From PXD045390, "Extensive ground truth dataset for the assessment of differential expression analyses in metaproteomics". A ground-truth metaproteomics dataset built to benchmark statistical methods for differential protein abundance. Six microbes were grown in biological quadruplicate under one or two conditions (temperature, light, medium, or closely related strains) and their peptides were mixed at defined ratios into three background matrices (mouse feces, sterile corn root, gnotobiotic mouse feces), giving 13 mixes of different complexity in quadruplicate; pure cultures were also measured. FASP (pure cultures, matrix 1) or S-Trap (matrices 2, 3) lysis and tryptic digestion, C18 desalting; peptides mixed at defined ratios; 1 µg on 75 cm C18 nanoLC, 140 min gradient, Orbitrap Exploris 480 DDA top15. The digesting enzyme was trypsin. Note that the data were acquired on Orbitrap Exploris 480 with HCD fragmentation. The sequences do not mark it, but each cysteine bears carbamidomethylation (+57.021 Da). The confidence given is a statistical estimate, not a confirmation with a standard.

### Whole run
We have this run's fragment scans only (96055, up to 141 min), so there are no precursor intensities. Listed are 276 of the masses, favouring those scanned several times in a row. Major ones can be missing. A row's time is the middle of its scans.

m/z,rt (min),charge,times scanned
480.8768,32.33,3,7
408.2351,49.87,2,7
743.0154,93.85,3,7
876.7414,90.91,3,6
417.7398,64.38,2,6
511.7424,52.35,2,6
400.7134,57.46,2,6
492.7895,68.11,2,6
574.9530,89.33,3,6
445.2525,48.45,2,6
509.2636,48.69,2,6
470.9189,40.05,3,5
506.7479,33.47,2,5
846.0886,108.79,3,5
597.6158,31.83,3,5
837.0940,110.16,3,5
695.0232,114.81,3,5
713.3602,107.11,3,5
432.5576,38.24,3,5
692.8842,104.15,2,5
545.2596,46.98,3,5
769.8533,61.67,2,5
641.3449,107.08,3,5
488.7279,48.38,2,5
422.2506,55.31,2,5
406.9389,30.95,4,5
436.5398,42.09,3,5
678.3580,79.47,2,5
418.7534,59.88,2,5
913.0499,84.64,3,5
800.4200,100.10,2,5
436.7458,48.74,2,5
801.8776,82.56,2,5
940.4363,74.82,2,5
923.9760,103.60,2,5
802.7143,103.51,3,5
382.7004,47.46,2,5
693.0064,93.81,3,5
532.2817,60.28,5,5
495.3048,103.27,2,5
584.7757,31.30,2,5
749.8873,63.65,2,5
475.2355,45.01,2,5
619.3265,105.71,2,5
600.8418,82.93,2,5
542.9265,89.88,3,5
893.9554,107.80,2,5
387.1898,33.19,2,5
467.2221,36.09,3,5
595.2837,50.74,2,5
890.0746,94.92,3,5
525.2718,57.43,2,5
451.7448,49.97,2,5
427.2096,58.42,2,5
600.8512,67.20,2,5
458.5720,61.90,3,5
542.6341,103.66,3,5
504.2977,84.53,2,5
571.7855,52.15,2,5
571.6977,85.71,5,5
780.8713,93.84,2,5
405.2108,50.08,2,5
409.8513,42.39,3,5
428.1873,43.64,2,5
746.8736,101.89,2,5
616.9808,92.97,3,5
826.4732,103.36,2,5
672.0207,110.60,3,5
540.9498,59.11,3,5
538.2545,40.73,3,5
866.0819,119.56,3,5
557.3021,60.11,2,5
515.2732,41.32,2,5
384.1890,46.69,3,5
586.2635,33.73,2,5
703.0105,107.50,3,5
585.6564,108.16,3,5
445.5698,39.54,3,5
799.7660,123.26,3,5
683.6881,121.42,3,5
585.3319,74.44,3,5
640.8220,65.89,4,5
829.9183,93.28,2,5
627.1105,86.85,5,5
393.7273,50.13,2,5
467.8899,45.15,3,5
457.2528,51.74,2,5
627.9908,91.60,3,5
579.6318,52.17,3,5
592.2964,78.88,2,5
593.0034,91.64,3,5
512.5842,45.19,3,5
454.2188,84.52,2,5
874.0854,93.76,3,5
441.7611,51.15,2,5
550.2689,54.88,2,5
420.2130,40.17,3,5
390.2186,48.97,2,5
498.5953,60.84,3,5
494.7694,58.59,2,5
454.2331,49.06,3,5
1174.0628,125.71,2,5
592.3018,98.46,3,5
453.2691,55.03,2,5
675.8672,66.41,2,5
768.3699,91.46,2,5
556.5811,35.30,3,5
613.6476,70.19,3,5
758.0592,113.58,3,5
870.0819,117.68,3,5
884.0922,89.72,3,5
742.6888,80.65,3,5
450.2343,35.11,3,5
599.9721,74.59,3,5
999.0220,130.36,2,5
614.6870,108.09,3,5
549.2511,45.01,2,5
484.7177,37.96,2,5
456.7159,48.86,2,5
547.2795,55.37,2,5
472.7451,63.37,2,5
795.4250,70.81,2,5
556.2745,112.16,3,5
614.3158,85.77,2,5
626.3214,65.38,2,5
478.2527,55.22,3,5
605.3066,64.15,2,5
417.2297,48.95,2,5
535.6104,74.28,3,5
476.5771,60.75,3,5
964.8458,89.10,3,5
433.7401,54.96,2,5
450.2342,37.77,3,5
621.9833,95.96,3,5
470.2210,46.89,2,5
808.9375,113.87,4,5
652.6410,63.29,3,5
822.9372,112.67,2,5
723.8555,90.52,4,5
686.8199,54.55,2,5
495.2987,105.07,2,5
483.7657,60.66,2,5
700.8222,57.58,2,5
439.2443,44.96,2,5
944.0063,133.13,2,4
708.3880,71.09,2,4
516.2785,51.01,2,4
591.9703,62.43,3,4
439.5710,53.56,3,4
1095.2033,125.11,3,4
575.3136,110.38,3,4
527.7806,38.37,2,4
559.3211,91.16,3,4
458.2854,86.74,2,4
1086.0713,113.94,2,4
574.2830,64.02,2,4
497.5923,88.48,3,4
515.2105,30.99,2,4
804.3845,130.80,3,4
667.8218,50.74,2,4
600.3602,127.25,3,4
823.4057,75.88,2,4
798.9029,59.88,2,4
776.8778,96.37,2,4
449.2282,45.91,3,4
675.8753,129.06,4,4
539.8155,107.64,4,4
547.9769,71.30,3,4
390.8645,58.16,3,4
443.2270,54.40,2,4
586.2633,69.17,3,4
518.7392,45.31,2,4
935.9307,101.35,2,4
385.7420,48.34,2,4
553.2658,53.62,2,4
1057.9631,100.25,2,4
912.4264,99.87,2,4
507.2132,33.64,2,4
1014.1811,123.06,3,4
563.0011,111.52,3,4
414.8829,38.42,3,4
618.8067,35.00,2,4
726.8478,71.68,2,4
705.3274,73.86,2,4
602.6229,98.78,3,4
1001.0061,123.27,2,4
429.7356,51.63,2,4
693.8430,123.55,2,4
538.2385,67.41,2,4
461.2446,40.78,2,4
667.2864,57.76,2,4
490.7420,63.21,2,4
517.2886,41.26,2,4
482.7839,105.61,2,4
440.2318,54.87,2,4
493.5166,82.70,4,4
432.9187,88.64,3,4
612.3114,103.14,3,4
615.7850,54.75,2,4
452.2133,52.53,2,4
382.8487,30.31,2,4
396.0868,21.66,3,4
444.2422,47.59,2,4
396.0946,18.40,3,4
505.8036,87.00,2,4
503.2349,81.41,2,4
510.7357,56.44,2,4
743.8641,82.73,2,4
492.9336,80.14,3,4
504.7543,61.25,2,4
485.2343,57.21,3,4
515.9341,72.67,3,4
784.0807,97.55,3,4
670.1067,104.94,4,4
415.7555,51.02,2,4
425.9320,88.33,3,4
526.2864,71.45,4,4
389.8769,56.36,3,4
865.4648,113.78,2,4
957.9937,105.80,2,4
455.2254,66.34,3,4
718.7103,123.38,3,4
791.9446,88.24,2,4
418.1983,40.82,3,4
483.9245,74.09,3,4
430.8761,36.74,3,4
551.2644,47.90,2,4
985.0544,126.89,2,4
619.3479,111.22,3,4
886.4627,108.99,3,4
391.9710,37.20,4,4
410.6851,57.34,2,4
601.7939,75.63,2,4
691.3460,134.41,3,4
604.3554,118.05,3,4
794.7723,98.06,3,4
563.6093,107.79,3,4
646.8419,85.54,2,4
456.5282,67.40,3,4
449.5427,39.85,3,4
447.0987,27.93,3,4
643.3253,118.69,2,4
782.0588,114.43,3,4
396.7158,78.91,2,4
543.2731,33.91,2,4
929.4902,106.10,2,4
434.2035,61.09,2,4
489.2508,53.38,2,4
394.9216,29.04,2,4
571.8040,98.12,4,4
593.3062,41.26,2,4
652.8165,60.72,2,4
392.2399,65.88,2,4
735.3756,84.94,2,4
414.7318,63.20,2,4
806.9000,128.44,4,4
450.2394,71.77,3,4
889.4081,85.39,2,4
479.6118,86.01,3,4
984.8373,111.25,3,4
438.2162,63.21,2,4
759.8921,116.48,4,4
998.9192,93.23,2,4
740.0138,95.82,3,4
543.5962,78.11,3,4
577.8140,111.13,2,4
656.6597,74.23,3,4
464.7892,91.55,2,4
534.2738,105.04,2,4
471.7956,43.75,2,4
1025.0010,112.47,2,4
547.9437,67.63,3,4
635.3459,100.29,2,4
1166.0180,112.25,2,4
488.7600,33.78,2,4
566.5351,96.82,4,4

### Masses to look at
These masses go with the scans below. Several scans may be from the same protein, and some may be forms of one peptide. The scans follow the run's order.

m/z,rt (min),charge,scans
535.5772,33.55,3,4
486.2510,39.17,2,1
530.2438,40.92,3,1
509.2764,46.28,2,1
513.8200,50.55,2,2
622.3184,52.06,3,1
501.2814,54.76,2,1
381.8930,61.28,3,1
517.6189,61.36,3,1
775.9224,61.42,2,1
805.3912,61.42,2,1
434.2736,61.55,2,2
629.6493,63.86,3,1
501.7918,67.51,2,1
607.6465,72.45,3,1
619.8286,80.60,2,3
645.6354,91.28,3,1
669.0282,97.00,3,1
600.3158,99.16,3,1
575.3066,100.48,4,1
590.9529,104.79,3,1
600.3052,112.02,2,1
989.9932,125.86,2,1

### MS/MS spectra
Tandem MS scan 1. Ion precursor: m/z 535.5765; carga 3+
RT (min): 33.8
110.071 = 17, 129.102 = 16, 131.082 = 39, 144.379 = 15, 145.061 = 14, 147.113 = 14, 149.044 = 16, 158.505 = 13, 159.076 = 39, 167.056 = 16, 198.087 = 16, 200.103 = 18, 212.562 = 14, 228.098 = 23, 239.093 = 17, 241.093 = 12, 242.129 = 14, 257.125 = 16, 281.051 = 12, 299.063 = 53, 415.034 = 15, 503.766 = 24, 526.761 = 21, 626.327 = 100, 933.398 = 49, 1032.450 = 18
Peak labels: y1 +K = 147.113 | y6 = 626.327 | y8 +CM(+15.99) = 933.398 | b2 +AS = 159.076 | y1-H2O = 129.102 | b3-H2O = 228.098 | a2 = 131.082 | internal-SG = 145.061 | internal-AQ = 200.103 | internal-GAQ = 257.125 | Imm-H = 110.071
Interpretation: ASSGAQAVCM(+15.99)PGTHSK
Est. probability: 90%

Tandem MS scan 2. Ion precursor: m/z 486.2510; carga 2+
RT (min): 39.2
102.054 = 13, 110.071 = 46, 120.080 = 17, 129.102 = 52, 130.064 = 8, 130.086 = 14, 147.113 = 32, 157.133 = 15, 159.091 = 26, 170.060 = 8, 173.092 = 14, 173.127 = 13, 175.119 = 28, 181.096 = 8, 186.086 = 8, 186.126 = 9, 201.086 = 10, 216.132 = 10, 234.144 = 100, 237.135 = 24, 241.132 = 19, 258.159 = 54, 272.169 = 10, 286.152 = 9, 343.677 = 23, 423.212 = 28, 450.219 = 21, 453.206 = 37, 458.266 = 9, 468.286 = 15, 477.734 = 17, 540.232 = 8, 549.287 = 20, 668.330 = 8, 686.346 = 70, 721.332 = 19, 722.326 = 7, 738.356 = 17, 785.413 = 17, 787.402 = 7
Peak labels: y1 +K = 147.113 | y2 +S = 234.144 | y4 +TD = 450.219 | y5 +V = 549.287 | y6 +H = 686.346 | y6(2+) = 343.677 | y7 +V = 785.413 | b2 +WV = 286.152 | b3 +H = 423.212 | b6 +VTD = 738.356 | y1-H2O = 129.102 | y1-NH3 = 130.086 | y2-H2O = 216.132 | y6-H2O = 668.330 | a2 = 258.159 | precursor-NH3(2+) = 477.734 | internal-VH = 237.135 | internal-HVTD = 453.206 | Imm-H = 110.071 | Imm-W = 159.091
Interpretation: WVHVTDSK
Est. probability: 99%

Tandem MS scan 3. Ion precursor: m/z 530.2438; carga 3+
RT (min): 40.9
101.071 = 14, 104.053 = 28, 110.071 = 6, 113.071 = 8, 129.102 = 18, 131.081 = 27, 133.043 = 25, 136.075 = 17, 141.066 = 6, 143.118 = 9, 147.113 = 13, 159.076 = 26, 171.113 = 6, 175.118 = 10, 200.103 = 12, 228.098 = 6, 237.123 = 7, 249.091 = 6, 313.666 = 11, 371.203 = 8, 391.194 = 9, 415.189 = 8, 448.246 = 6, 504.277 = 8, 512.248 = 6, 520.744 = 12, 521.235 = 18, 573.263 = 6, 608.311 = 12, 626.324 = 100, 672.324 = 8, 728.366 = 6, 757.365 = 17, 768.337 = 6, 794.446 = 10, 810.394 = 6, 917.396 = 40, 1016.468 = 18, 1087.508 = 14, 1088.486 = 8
Relative to scan 1, this peptide measures about 16.00 Da lighter. Recurring here: that scan's b2, y1 and y6. Moved by the same mass: that scan's y8 to 917.396.
Peak labels: y1 +K = 147.113 | y3 +HS = 371.203 | y6 +PGT = 626.324 | y6(2+) = 313.666 | y7 +M = 757.365 | y8 +C = 917.396 | y9 +V = 1016.468 | y10 +A = 1087.508 | b2 +AS = 159.076 | b7 = 573.263 | b8 +V = 672.324 | y1-H2O = 129.102 | y5-NH3 = 512.248 | y6-H2O = 608.311 | b2-H2O = 141.066 | b3-H2O = 228.098 | a2 = 131.081 | internal-AV-CO = 143.118 | internal-AV = 171.113 | internal-AQ = 200.103 | Imm-Q = 101.071 | Imm-M = 104.053 | Imm-H = 110.071 | Imm-C(cam) = 133.043
Interpretation: ASSGAQAVCMPGTHSK
Est. probability: 99%

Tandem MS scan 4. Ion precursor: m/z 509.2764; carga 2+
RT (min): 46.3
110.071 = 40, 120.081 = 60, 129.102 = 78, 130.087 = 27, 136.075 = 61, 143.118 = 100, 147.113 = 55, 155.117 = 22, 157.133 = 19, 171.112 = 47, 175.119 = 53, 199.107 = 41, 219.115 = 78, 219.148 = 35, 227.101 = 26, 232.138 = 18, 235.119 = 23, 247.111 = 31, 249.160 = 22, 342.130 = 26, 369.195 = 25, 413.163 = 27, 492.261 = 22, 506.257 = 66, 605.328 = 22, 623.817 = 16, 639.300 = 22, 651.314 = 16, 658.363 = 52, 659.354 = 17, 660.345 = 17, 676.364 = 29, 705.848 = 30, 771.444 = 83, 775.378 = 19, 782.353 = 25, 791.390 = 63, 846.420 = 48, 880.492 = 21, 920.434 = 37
Peak labels: y1 +R = 175.119 | y5 = 658.363 | y6 +L = 771.444 | b2 +M(+15.99)V = 247.111 | a2 = 219.115
Interpretation: M(+15.99)VLNQQIR
Est. probability: 90%

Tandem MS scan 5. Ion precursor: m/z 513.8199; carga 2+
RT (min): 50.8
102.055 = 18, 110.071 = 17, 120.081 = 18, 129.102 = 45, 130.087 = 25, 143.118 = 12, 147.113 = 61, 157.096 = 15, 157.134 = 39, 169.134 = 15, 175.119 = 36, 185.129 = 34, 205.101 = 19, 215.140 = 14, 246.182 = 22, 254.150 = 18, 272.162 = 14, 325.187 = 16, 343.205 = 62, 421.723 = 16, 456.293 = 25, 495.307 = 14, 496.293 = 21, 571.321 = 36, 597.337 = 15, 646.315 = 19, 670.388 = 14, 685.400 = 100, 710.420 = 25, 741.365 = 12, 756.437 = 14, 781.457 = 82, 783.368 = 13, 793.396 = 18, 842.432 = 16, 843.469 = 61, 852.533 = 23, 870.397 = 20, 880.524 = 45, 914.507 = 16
Peak labels: y1 +K = 147.113 | y2 +V = 246.182 | b4 = 496.293 | b5 +T = 597.337 | b6 +L = 710.420 | b7 +A = 781.457 | b8 +V = 880.524 | y1-H2O = 129.102 | y1-NH3 = 130.087 | a8 = 852.533 | Imm-E = 102.055
Interpretation: RLPETLAVK
Est. probability: 99%
Apparently also in the isolation window: GRNPSTGAEVDIPAR (3+), giving y1 = 175.119 | y4 = 456.293 | y5 = 571.321 | y6 = 670.388 | b8 = 741.365

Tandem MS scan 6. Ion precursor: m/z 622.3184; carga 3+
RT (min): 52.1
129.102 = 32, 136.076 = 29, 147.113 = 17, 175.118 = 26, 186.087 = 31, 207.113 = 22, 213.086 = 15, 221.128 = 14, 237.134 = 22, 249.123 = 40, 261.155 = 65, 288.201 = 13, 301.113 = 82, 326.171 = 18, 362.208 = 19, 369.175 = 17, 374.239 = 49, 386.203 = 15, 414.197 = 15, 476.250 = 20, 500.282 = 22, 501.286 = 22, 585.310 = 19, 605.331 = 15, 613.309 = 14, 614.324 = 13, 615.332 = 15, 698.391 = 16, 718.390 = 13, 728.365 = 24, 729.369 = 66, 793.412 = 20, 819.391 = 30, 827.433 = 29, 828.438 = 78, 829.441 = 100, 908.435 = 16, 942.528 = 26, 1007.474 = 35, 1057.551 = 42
Peak labels: y1 +K = 147.113 | y7 = 793.412 | y8 +D = 908.435 | b5 = 585.310 | b6 +L = 698.391 | y1-H2O = 129.102 | Imm-Y = 136.076
Interpretation: VRNNTLSATDGPYVETK
Est. probability: 90%
Apparently also in the isolation window: ANDIVNNPEVR (2+), giving y1 = 175.118 | b2 = 186.087 | b3 = 301.113 | b4 = 414.197 | y4 = 500.282 | y5 = 614.324 | y6 = 728.365 | y7 = 827.433

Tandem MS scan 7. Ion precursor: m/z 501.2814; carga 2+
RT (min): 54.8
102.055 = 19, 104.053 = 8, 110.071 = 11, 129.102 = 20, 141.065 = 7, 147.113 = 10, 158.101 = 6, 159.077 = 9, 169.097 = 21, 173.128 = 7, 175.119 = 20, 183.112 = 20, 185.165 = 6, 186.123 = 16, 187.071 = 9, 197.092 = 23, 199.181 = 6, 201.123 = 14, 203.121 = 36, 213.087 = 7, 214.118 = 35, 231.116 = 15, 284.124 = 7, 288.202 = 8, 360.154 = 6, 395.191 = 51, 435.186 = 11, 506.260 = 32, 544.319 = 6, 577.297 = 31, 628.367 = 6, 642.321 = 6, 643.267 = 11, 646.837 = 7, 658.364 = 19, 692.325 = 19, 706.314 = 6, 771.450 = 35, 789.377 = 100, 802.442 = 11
Against scan 4, the neutral mass is about 15.99 Da lighter. Shared peaks include scan 4's y1, y5 and y6. Moved by the same mass: that scan's b2 to 231.116.
Peak labels: y1 +R = 175.119 | y2 +I = 288.202 | y4 +QQ = 544.319 | y5 +N = 658.364 | y6 +L = 771.450 | b2 +MV = 231.116 | a2 = 203.121 | Imm-M = 104.053
Interpretation: MVLNQQIR
Est. probability: 99%
Apparently also in the isolation window: VNPDAPFDK (2+), giving y1 = 147.113 | b2 = 214.118 | y4 = 506.260 | y5 = 577.297 | y6 = 692.325 | y7 = 789.377

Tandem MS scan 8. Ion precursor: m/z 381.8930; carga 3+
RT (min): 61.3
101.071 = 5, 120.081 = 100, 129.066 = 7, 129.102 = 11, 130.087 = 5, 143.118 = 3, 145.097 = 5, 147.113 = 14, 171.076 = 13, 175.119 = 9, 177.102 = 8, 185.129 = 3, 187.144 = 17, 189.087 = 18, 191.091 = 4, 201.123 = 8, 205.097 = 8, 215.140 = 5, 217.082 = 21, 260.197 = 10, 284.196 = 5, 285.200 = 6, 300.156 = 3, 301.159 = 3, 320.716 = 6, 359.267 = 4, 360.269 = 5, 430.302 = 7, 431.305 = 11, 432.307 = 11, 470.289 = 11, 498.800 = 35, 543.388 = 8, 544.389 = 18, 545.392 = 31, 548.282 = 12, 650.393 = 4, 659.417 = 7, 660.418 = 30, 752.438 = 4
Peak labels: y1 +R = 175.119 | y5(2+) = 320.716 | y8(2+) +AVE = 470.289 | y9(2+) +G = 498.800 | b2 +FG = 205.097 | y6-NH3 = 752.438 | a2 = 177.102 | internal-AVE = 300.156 | Imm-F = 120.081
Interpretation: FGAVELRPVR
Est. probability: 75%

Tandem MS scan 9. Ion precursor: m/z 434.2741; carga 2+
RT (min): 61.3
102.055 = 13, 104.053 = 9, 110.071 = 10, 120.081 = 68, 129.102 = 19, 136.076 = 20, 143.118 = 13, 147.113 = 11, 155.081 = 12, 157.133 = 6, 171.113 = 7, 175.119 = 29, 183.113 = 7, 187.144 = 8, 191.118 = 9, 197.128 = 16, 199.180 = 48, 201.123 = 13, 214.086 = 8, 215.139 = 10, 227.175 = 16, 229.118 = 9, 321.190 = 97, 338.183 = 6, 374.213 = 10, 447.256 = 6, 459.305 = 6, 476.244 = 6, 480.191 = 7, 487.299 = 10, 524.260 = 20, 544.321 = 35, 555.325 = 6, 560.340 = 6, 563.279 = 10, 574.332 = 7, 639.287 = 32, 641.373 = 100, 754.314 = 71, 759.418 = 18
Peak labels: y1 +R = 175.119 | y3 +AQ = 374.213 | y4 +L = 487.299 | y5 +G = 544.321 | y6 +P = 641.373 | y6(2+) = 321.190 | b2 +IL = 227.175 | a2 = 199.180 | internal-GL-CO = 143.118 | internal-PG = 155.081 | internal-GL = 171.113
Interpretation: ILPGLAQR
Est. probability: 85%

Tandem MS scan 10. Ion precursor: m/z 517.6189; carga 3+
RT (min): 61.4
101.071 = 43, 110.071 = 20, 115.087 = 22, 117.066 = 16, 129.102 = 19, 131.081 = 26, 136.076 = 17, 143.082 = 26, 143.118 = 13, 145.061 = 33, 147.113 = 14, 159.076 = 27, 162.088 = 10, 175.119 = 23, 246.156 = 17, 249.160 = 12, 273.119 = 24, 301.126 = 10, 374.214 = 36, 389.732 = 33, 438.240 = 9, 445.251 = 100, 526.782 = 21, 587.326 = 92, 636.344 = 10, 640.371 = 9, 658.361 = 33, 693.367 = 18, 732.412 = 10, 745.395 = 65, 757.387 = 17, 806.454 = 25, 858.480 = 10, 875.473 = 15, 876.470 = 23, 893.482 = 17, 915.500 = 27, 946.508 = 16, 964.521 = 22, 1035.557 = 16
Peak labels: y1 +R = 175.119 | y2 +A = 246.156 | y3 +Q = 374.214 | y4 +A = 445.251 | y6 +AA = 587.326 | y7 +A = 658.361 | y8 +S = 745.395 | y9 +I = 858.480 | y10 +G = 915.500 | y11(2+) +H = 526.782 | y15(2+) = 732.412 | b2 +SG = 145.061 | b3 +Q = 273.119 | b6 +LLH = 636.344 | b7 +G = 693.367 | b8 +I = 806.454 | b9 +S = 893.482 | b10 +A = 964.521 | b11 +A = 1035.557 | b9-H2O = 875.473 | b9-H2O(2+) = 438.240 | b10-H2O = 946.508 | a2 = 117.066 | internal-AA-CO = 115.087 | internal-SA-CO = 131.081 | internal-AA = 143.082 | internal-SA = 159.076 | Imm-Q = 101.071 | Imm-H = 110.071
Interpretation: SGQLLHGISAAAAQAR
Est. probability: 99%

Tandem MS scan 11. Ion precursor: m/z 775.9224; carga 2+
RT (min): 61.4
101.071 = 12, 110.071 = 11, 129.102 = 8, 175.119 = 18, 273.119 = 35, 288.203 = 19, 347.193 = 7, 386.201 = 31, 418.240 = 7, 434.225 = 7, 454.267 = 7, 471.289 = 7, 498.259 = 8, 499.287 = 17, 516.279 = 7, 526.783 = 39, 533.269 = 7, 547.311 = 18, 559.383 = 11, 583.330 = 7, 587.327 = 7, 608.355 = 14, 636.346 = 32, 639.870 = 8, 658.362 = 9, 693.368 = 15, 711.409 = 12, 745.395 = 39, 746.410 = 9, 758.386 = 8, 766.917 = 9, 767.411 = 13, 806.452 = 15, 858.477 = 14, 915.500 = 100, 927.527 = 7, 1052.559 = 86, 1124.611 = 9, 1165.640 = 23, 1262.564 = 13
The same neutral mass as scan 10, in a different charge state and at about the same time. The peaks in common include that scan's b8, y1, y6, y7, y8, y9, y10 and y11(2+).
Peak labels: y1 +R = 175.119 | y6 = 587.327 | y7 +A = 658.362 | y8 +S = 745.395 | y9 +I = 858.477 | y10 +G = 915.500 | y11 +H = 1052.559 | y11(2+) = 526.783 | y12 +L = 1165.640 | y12(2+) = 583.330 | y13(2+) +L = 639.870 | b3 +SGQ = 273.119 | b4 +L = 386.201 | b5 +L = 499.287 | b6 +H = 636.346 | b7 +G = 693.368 | b8 +I = 806.452 | a5 = 471.289 | a6 = 608.355 | precursor-H2O(2+) = 766.917 | precursor-NH3(2+) = 767.411 | Imm-Q = 101.071 | Imm-H = 110.071
Interpretation: SGQLLHGISAAAAQAR
Est. probability: 99%

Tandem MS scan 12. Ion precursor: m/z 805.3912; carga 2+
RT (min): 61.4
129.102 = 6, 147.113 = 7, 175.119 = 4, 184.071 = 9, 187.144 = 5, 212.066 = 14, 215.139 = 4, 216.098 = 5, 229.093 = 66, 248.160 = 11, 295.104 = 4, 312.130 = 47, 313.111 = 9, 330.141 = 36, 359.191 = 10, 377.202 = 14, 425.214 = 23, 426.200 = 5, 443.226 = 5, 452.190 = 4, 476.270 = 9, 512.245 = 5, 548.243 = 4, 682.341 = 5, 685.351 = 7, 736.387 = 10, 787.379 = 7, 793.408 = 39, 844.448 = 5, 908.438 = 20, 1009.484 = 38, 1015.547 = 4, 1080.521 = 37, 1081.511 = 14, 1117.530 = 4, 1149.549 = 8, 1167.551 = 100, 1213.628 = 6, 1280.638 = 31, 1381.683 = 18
Relative to scan 6, this peptide measures about 255.17 Da lighter. The peaks in common include scan 6's y1, y7 and y8. Moved by the same mass: scan 6's b5 to 330.141 (b3 here), b6 to 443.226 (b4 here).
Peak labels: y1 +K = 147.113 | y2 +T = 248.160 | y3 +E = 377.202 | y4 +V = 476.270 | y6 +PY = 736.387 | y7 +G = 793.408 | y8 +D = 908.438 | y9 +T = 1009.484 | y10 +A = 1080.521 | y11 +S = 1167.551 | y12 +L = 1280.638 | y13 +T = 1381.683 | b2 +NN = 229.093 | b3 +T = 330.141 | b4 +L = 443.226 | y1-H2O = 129.102 | y3-H2O = 359.191 | y11-H2O = 1149.549 | y13-H2O(2+) = 682.341 | b2-NH3 = 212.066 | b3-H2O = 312.130 | b3-NH3 = 313.111 | b4-H2O = 425.214 | b4-NH3 = 426.200 | b5-H2O = 512.245 | internal-TL-CO = 187.144 | internal-TL = 215.139 | internal-NT = 216.098
Interpretation: NNTLSATDGPYVETK
Est. probability: 99%

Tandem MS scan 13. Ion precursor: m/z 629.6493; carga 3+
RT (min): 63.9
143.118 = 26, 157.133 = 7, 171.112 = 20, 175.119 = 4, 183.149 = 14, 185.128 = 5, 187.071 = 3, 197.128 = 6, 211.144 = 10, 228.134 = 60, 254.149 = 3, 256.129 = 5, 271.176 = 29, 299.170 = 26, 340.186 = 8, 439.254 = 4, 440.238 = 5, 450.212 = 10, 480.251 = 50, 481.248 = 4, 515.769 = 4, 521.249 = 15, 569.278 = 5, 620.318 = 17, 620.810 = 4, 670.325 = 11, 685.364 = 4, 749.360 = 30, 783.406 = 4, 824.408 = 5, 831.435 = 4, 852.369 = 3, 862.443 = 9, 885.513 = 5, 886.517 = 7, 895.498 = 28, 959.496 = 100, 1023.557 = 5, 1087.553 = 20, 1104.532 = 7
Peak labels: y1 +R = 175.119 | y4 +AGH = 440.238 | y5 +E = 569.278 | y6 +T = 670.325 | y7 +L = 783.406 | b7 = 831.435 | b10 +SGE = 1104.532
Interpretation: TERPFSISGELTEAGHR
Est. probability: 90%
Apparently also in the isolation window: AVGAPIEVAGM(+15.99)AR (2+), giving b2 = 171.112 | b3 = 228.134 | b4 = 299.170 | y4 = 450.212 | y5 = 521.249 | y6 = 620.318 | y7 = 749.360 | y8 = 862.443 | y9 = 959.496 | y11 = 1087.553

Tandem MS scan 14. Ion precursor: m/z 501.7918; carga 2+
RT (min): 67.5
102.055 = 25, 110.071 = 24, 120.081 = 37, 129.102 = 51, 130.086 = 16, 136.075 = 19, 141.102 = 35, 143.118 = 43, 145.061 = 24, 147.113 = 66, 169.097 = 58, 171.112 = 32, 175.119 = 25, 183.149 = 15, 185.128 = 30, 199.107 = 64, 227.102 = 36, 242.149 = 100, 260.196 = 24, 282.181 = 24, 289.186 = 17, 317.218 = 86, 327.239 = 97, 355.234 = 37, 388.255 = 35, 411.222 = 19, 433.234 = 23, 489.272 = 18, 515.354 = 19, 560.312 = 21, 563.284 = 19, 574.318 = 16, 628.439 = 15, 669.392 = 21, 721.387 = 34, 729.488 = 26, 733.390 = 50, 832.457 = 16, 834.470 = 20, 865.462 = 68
Peak labels: y1 +K = 147.113 | y3 +AA = 289.186 | y5 +LI = 515.354 | y6 +L = 628.439 | y7 +T = 729.488 | b2 +SG = 145.061 | y1-H2O = 129.102 | y1-NH3 = 130.086 | Imm-E = 102.055
Interpretation: SGETLLIAAK
Est. probability: 90%
Apparently also in the isolation window: APIFSPSVGK (2+), giving b2 = 169.097 | b3 = 282.181 | y6 = 574.318 | y7 = 721.387 | y8 = 834.470

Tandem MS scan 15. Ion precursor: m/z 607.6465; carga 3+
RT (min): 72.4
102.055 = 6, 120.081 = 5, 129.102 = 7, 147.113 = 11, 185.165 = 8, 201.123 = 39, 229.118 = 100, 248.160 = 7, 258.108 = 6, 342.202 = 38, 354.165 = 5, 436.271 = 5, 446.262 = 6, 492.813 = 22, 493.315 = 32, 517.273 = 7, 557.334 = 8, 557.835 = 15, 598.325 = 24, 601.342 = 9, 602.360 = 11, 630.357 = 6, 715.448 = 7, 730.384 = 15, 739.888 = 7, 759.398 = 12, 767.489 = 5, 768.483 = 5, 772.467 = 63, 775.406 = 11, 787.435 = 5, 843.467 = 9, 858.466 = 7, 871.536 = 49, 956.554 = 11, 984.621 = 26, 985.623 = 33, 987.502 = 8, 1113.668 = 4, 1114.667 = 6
Peak labels: y13(2+) = 739.888 | y14(2+) +A = 775.406 | y14(3+) = 517.273 | Imm-E = 102.055
Interpretation: GDVAANEHQQLLDAALR
Est. probability: 60%
Apparently also in the isolation window: QELLENVVNR (2+), giving b2 = 258.108 | y5 = 601.342 | y6 = 730.384 | y7 = 843.467 | y8 = 956.554

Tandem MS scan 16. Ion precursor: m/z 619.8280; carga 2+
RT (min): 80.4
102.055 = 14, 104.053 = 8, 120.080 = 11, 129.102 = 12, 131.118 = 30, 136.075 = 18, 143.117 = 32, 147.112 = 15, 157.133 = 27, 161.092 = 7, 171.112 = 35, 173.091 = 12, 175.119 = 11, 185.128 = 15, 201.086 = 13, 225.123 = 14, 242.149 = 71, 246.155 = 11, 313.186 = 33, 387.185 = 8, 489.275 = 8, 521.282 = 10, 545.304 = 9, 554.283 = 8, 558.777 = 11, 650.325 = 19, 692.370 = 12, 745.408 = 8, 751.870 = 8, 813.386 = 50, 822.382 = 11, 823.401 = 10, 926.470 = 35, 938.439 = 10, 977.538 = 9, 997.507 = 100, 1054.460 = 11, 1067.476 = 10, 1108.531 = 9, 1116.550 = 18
Peak labels: y1 +R = 175.119 | y4 +QAF = 521.282 | y5 +E = 650.325 | y6 +Y = 813.386 | y7 +L = 926.470 | y8 +A = 997.507 | b2 +LQ = 242.149 | b3 +A = 313.186 | y9-NH3 = 1108.531 | y9-H2O(2+) = 554.283 | b2-NH3 = 225.123 | internal-AL-CO = 157.133 | internal-AL = 185.128 | Imm-E = 102.055 | Imm-F = 120.080 | Imm-Y = 136.075
Interpretation: LQALYEQAFR
Est. probability: 99%
Apparently also in the isolation window: VAEDMFIADAR (2+), giving b2 = 171.112 | y2 = 246.155 | y5 = 545.304 | y6 = 692.370 | y8 = 938.439 | y9 = 1067.476

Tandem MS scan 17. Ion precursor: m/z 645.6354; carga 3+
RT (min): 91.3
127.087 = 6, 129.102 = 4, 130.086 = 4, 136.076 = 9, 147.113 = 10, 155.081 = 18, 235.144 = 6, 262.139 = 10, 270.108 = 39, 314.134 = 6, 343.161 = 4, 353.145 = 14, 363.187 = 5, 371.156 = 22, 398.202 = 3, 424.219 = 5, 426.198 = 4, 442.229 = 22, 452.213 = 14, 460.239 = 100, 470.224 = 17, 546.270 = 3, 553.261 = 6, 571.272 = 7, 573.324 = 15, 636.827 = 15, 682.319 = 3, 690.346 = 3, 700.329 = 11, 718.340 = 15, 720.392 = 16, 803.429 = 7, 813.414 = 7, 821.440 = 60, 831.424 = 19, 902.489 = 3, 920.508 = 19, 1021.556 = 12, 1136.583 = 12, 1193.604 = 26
Peak labels: y4 = 546.270 | y8 = 902.489 | b3 +VYY = 426.198 | y12-NH3(2+) = 682.319 | a2 = 235.144 | a3 = 398.202 | Imm-Y = 136.076
Interpretation: VYYEDTDFSGLVYHAR
Est. probability: 60%

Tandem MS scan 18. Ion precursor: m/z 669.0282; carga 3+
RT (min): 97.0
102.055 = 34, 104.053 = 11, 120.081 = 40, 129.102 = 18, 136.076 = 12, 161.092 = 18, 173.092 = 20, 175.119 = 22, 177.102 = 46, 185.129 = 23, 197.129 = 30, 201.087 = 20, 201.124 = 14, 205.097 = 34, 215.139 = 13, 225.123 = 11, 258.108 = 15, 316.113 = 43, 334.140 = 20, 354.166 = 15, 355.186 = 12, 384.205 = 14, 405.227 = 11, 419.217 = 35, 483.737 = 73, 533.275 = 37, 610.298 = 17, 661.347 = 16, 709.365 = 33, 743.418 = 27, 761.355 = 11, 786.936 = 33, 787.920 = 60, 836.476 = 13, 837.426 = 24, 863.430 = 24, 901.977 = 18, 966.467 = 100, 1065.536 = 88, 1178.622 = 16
Peak labels: y1 +R = 175.119 | y14(2+) = 743.418 | y15(2+) +S = 786.936 | y16(2+) +V = 836.476 | b2 +GF = 205.097 | b3 +E = 334.140 | a2 = 177.102 | Imm-E = 102.055 | Imm-F = 120.081
Interpretation: GFEVSPVSVSDLKETAALR
Est. probability: 90%
Apparently also in the isolation window: HFVPEVQEVIAA (2+), giving y2 = 161.092 | b3 = 384.205 | b5 = 610.298 | b6 = 709.365 | b7 = 837.426 | b8 = 966.467 | b9 = 1065.536 | b10 = 1178.622

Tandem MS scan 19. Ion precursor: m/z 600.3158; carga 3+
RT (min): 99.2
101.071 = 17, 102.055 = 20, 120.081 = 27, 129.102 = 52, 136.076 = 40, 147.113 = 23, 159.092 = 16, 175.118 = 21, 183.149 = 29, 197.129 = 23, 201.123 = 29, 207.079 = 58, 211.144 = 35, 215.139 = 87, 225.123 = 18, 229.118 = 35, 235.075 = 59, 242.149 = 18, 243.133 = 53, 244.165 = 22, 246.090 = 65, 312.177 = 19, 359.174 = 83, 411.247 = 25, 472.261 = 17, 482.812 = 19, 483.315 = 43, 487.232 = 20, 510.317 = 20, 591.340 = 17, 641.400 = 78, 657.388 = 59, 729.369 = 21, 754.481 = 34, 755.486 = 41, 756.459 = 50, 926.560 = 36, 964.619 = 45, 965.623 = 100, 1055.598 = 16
Peak labels: y1 +R = 175.118 | y2 +H = 312.177 | y3 +V = 411.247 | y4 +V = 510.317 | y5 +F = 657.388 | y6 +V = 756.459 | y8 +GL = 926.560 | y9 +E = 1055.598 | y13(2+) = 729.369 | b2 +EL = 243.133 | b2-H2O = 225.123 | a1 = 102.055 | a2 = 215.139 | Imm-F = 120.081
Interpretation: ELVSADEEGLVFVVHR
Est. probability: 99%

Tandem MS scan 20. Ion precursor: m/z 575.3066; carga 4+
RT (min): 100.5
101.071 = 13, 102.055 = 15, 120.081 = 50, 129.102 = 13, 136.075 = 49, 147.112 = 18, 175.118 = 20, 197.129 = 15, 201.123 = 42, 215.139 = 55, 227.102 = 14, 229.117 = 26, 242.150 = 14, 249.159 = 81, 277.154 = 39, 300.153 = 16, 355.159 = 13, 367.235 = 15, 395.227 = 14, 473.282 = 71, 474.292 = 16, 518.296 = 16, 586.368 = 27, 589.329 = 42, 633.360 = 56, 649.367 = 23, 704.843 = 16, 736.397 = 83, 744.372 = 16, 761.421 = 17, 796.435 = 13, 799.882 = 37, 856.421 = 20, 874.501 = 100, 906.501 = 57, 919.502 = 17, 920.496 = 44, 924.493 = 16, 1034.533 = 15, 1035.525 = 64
Peak labels: y1 +R = 175.118 | y5 = 473.282 | y6 +L = 586.368 | b2 +DI = 229.117 | b3 +A = 300.153 | b5(2+) +RP = 277.154 | b14(2+) = 799.882 | b15(2+) +L = 856.421 | a2 = 201.123 | internal-LGA = 242.150 | Imm-Q = 101.071 | Imm-E = 102.055
Interpretation: DIARPDVMRGEETQLLGALGR via the M+1 peak
Est. probability: 90%

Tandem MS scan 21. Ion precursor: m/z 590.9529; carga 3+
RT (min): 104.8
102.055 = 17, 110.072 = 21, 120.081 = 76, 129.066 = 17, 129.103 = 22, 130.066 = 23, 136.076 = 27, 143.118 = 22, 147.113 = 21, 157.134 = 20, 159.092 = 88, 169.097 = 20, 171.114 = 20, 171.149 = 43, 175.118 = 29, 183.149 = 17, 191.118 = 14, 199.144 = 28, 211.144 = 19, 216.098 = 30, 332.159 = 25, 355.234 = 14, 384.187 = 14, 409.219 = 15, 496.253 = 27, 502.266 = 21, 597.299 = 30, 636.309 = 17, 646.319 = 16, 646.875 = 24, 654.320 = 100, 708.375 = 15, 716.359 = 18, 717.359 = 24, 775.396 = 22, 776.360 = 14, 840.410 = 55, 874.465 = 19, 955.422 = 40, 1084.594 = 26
Peak labels: y1 +R = 175.118 | y3 +SF = 409.219 | y4 +S = 496.253 | y5 +T = 597.299 | y6 +G = 654.320 | y8 +DW = 955.422 | b2 +TN = 216.098 | b4 +PA = 384.187 | b6 +YV = 646.319 | b7 +A = 717.359 | y6-H2O = 636.309 | internal-VA-CO = 143.118 | internal-PA = 169.097 | internal-VA = 171.114 | internal-PAY = 332.159 | internal-PAYVA = 502.266 | Imm-F = 120.081 | Imm-Y = 136.076 | Imm-W = 159.092
Interpretation: TNPAYVAVDWGTSSFR
Est. probability: 99%

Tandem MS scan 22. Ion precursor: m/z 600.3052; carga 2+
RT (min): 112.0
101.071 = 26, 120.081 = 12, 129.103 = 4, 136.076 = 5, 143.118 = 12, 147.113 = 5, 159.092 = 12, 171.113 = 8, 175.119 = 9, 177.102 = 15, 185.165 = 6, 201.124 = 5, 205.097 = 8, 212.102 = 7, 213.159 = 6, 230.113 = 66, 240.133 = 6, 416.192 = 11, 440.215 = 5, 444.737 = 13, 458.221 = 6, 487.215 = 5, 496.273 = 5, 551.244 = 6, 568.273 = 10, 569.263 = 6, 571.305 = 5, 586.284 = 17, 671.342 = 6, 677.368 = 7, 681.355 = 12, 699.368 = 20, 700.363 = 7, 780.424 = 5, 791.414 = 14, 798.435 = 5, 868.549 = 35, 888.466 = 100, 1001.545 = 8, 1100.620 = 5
Peak labels: y2 +PN = 230.113 | y3 +W = 416.192 | b2 +GL = 171.113 | b8 = 671.342 | y2-H2O = 212.102 | b3-H2O = 240.133 | a2 = 143.118 | Imm-W = 159.092
Interpretation: GLSAAAEAIWPN
Est. probability: 90%
Apparently also in the isolation window: QAADTVIVIPNQNLFR (3+), giving y1 = 175.119 | b5 = 487.215 | b6 = 586.284 | y5 = 677.368 | b7 = 699.368 | y6 = 791.414 | b8 = 798.435 | y7 = 888.466 | y9 = 1100.620

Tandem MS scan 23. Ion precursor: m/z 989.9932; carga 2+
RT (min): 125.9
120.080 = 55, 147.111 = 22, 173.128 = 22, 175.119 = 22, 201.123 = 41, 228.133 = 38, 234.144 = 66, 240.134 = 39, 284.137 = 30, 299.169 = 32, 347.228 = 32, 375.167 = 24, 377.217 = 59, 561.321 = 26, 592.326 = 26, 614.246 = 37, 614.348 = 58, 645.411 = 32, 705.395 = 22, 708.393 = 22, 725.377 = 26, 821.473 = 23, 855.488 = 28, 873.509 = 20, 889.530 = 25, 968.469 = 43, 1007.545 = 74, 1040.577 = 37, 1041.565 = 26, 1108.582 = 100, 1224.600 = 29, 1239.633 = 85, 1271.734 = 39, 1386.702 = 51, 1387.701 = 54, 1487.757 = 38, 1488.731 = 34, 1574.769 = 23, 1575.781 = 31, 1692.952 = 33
Peak labels: y1 +K = 147.111 | y2 +S = 234.144 | y3 +I = 347.228 | y5 +DV = 561.321 | y6 +F = 708.393 | y7 +L = 821.473 | y9 +GE = 1007.545 | y10 +T = 1108.582 | y11 +M = 1239.633 | y12 +F = 1386.702 | y13 +T = 1487.757 | y14 +S = 1574.769 | b2 +VT = 201.123 | b3-H2O = 240.134 | a2 = 173.128 | Imm-F = 120.080 | y12 isotope = 1387.701 | y14 isotope = 1575.781
Interpretation: VTGFSTFMTGELFDVISK
Est. probability: 99%
Apparently also in the isolation window: VQAVVGELQGEKIDIIPWSQDPATFVVNALQPAEVAK (4+), giving b2 = 228.133 | b3 = 299.169 | y6 = 614.348 | y8 = 855.488 | y10 = 1040.577 | b16 = 1692.952

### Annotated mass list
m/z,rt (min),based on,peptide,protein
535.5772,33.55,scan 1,ASSGAQAVCM(+15.99)PGTHSK,dgoK
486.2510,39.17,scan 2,WVHVTDSK,dgoK
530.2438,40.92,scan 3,ASSGAQAVCMPGTHSK,dgoK
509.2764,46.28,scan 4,M(+15.99)VLNQQIR,Thioesterase family protein (Q1MC68)
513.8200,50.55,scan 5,RLPETLAVK,Thioesterase family protein (Q1MC68)
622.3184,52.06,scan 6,VRNNTLSATDGPYVETK,Conserved hypothetical DGPF domain protein (Q1MJ91)
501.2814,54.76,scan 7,MVLNQQIR,Thioesterase family protein (Q1MC68)
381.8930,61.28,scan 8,FGAVELRPVR (uncertain),"Conserved hypothetical DGPF domain protein (Q1MJ91), if the peptide is right"
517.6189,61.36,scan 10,SGQLLHGISAAAAQAR,dgoK
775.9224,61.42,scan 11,SGQLLHGISAAAAQAR,dgoK
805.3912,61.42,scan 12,NNTLSATDGPYVETK,Conserved hypothetical DGPF domain protein (Q1MJ91)
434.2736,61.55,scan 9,ILPGLAQR,dgoK
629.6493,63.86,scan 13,TERPFSISGELTEAGHR,Thioesterase family protein (Q1MC68)
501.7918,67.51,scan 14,SGETLLIAAK,Thioesterase family protein (Q1MC68)
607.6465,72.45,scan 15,GDVAANEHQQLLDAALR (uncertain),"GntR family transcriptional regulator (Q1M6W5), if the peptide is right"
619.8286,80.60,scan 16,LQALYEQAFR,dgoK
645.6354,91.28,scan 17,VYYEDTDFSGLVYHAR (uncertain),"Thioesterase family protein (Q1MC68), if the peptide is right"
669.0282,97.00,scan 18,GFEVSPVSVSDLKETAALR,GntR family transcriptional regulator (Q1M6W5)
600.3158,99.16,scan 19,ELVSADEEGLVFVVHR,Thioesterase family protein (Q1MC68)
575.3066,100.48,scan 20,DIARPDVMRGEETQLLGALGR via the M+1 peak,dgoK
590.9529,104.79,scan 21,TNPAYVAVDWGTSSFR,dgoK
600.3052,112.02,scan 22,GLSAAAEAIWPN,dgoK
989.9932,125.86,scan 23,VTGFSTFMTGELFDVISK,dgoK

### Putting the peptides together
- Scans 1, 2, 3, 9, 10, 11, 16, 20, 21, 22 and 23: 9 peptides of 2-dehydro-3-deoxygalactonokinase (dgoK, Q1MKU1, Rhizobium johnstonii). These scans cover residues 2-17, 107-177, 221-236, 267-276 and 294-305 of its 305 residues.
- Scans 4, 5, 7, 13, 14 and 19: 5 peptides of Thioesterase family protein (RL3974, Q1MC68, Rhizobium johnstonii). These scans cover residues 2-18, 60-75, 104-121 and 135-143 of its 151 residues. Scan 17 may belong here too.
- Scans 6 and 12: 2 peptides of Conserved hypothetical DGPF domain protein (RL1474, Q1MJ91, Rhizobium johnstonii). These scans cover residues 59-75 of its 119 residues. Scan 8 may belong here too.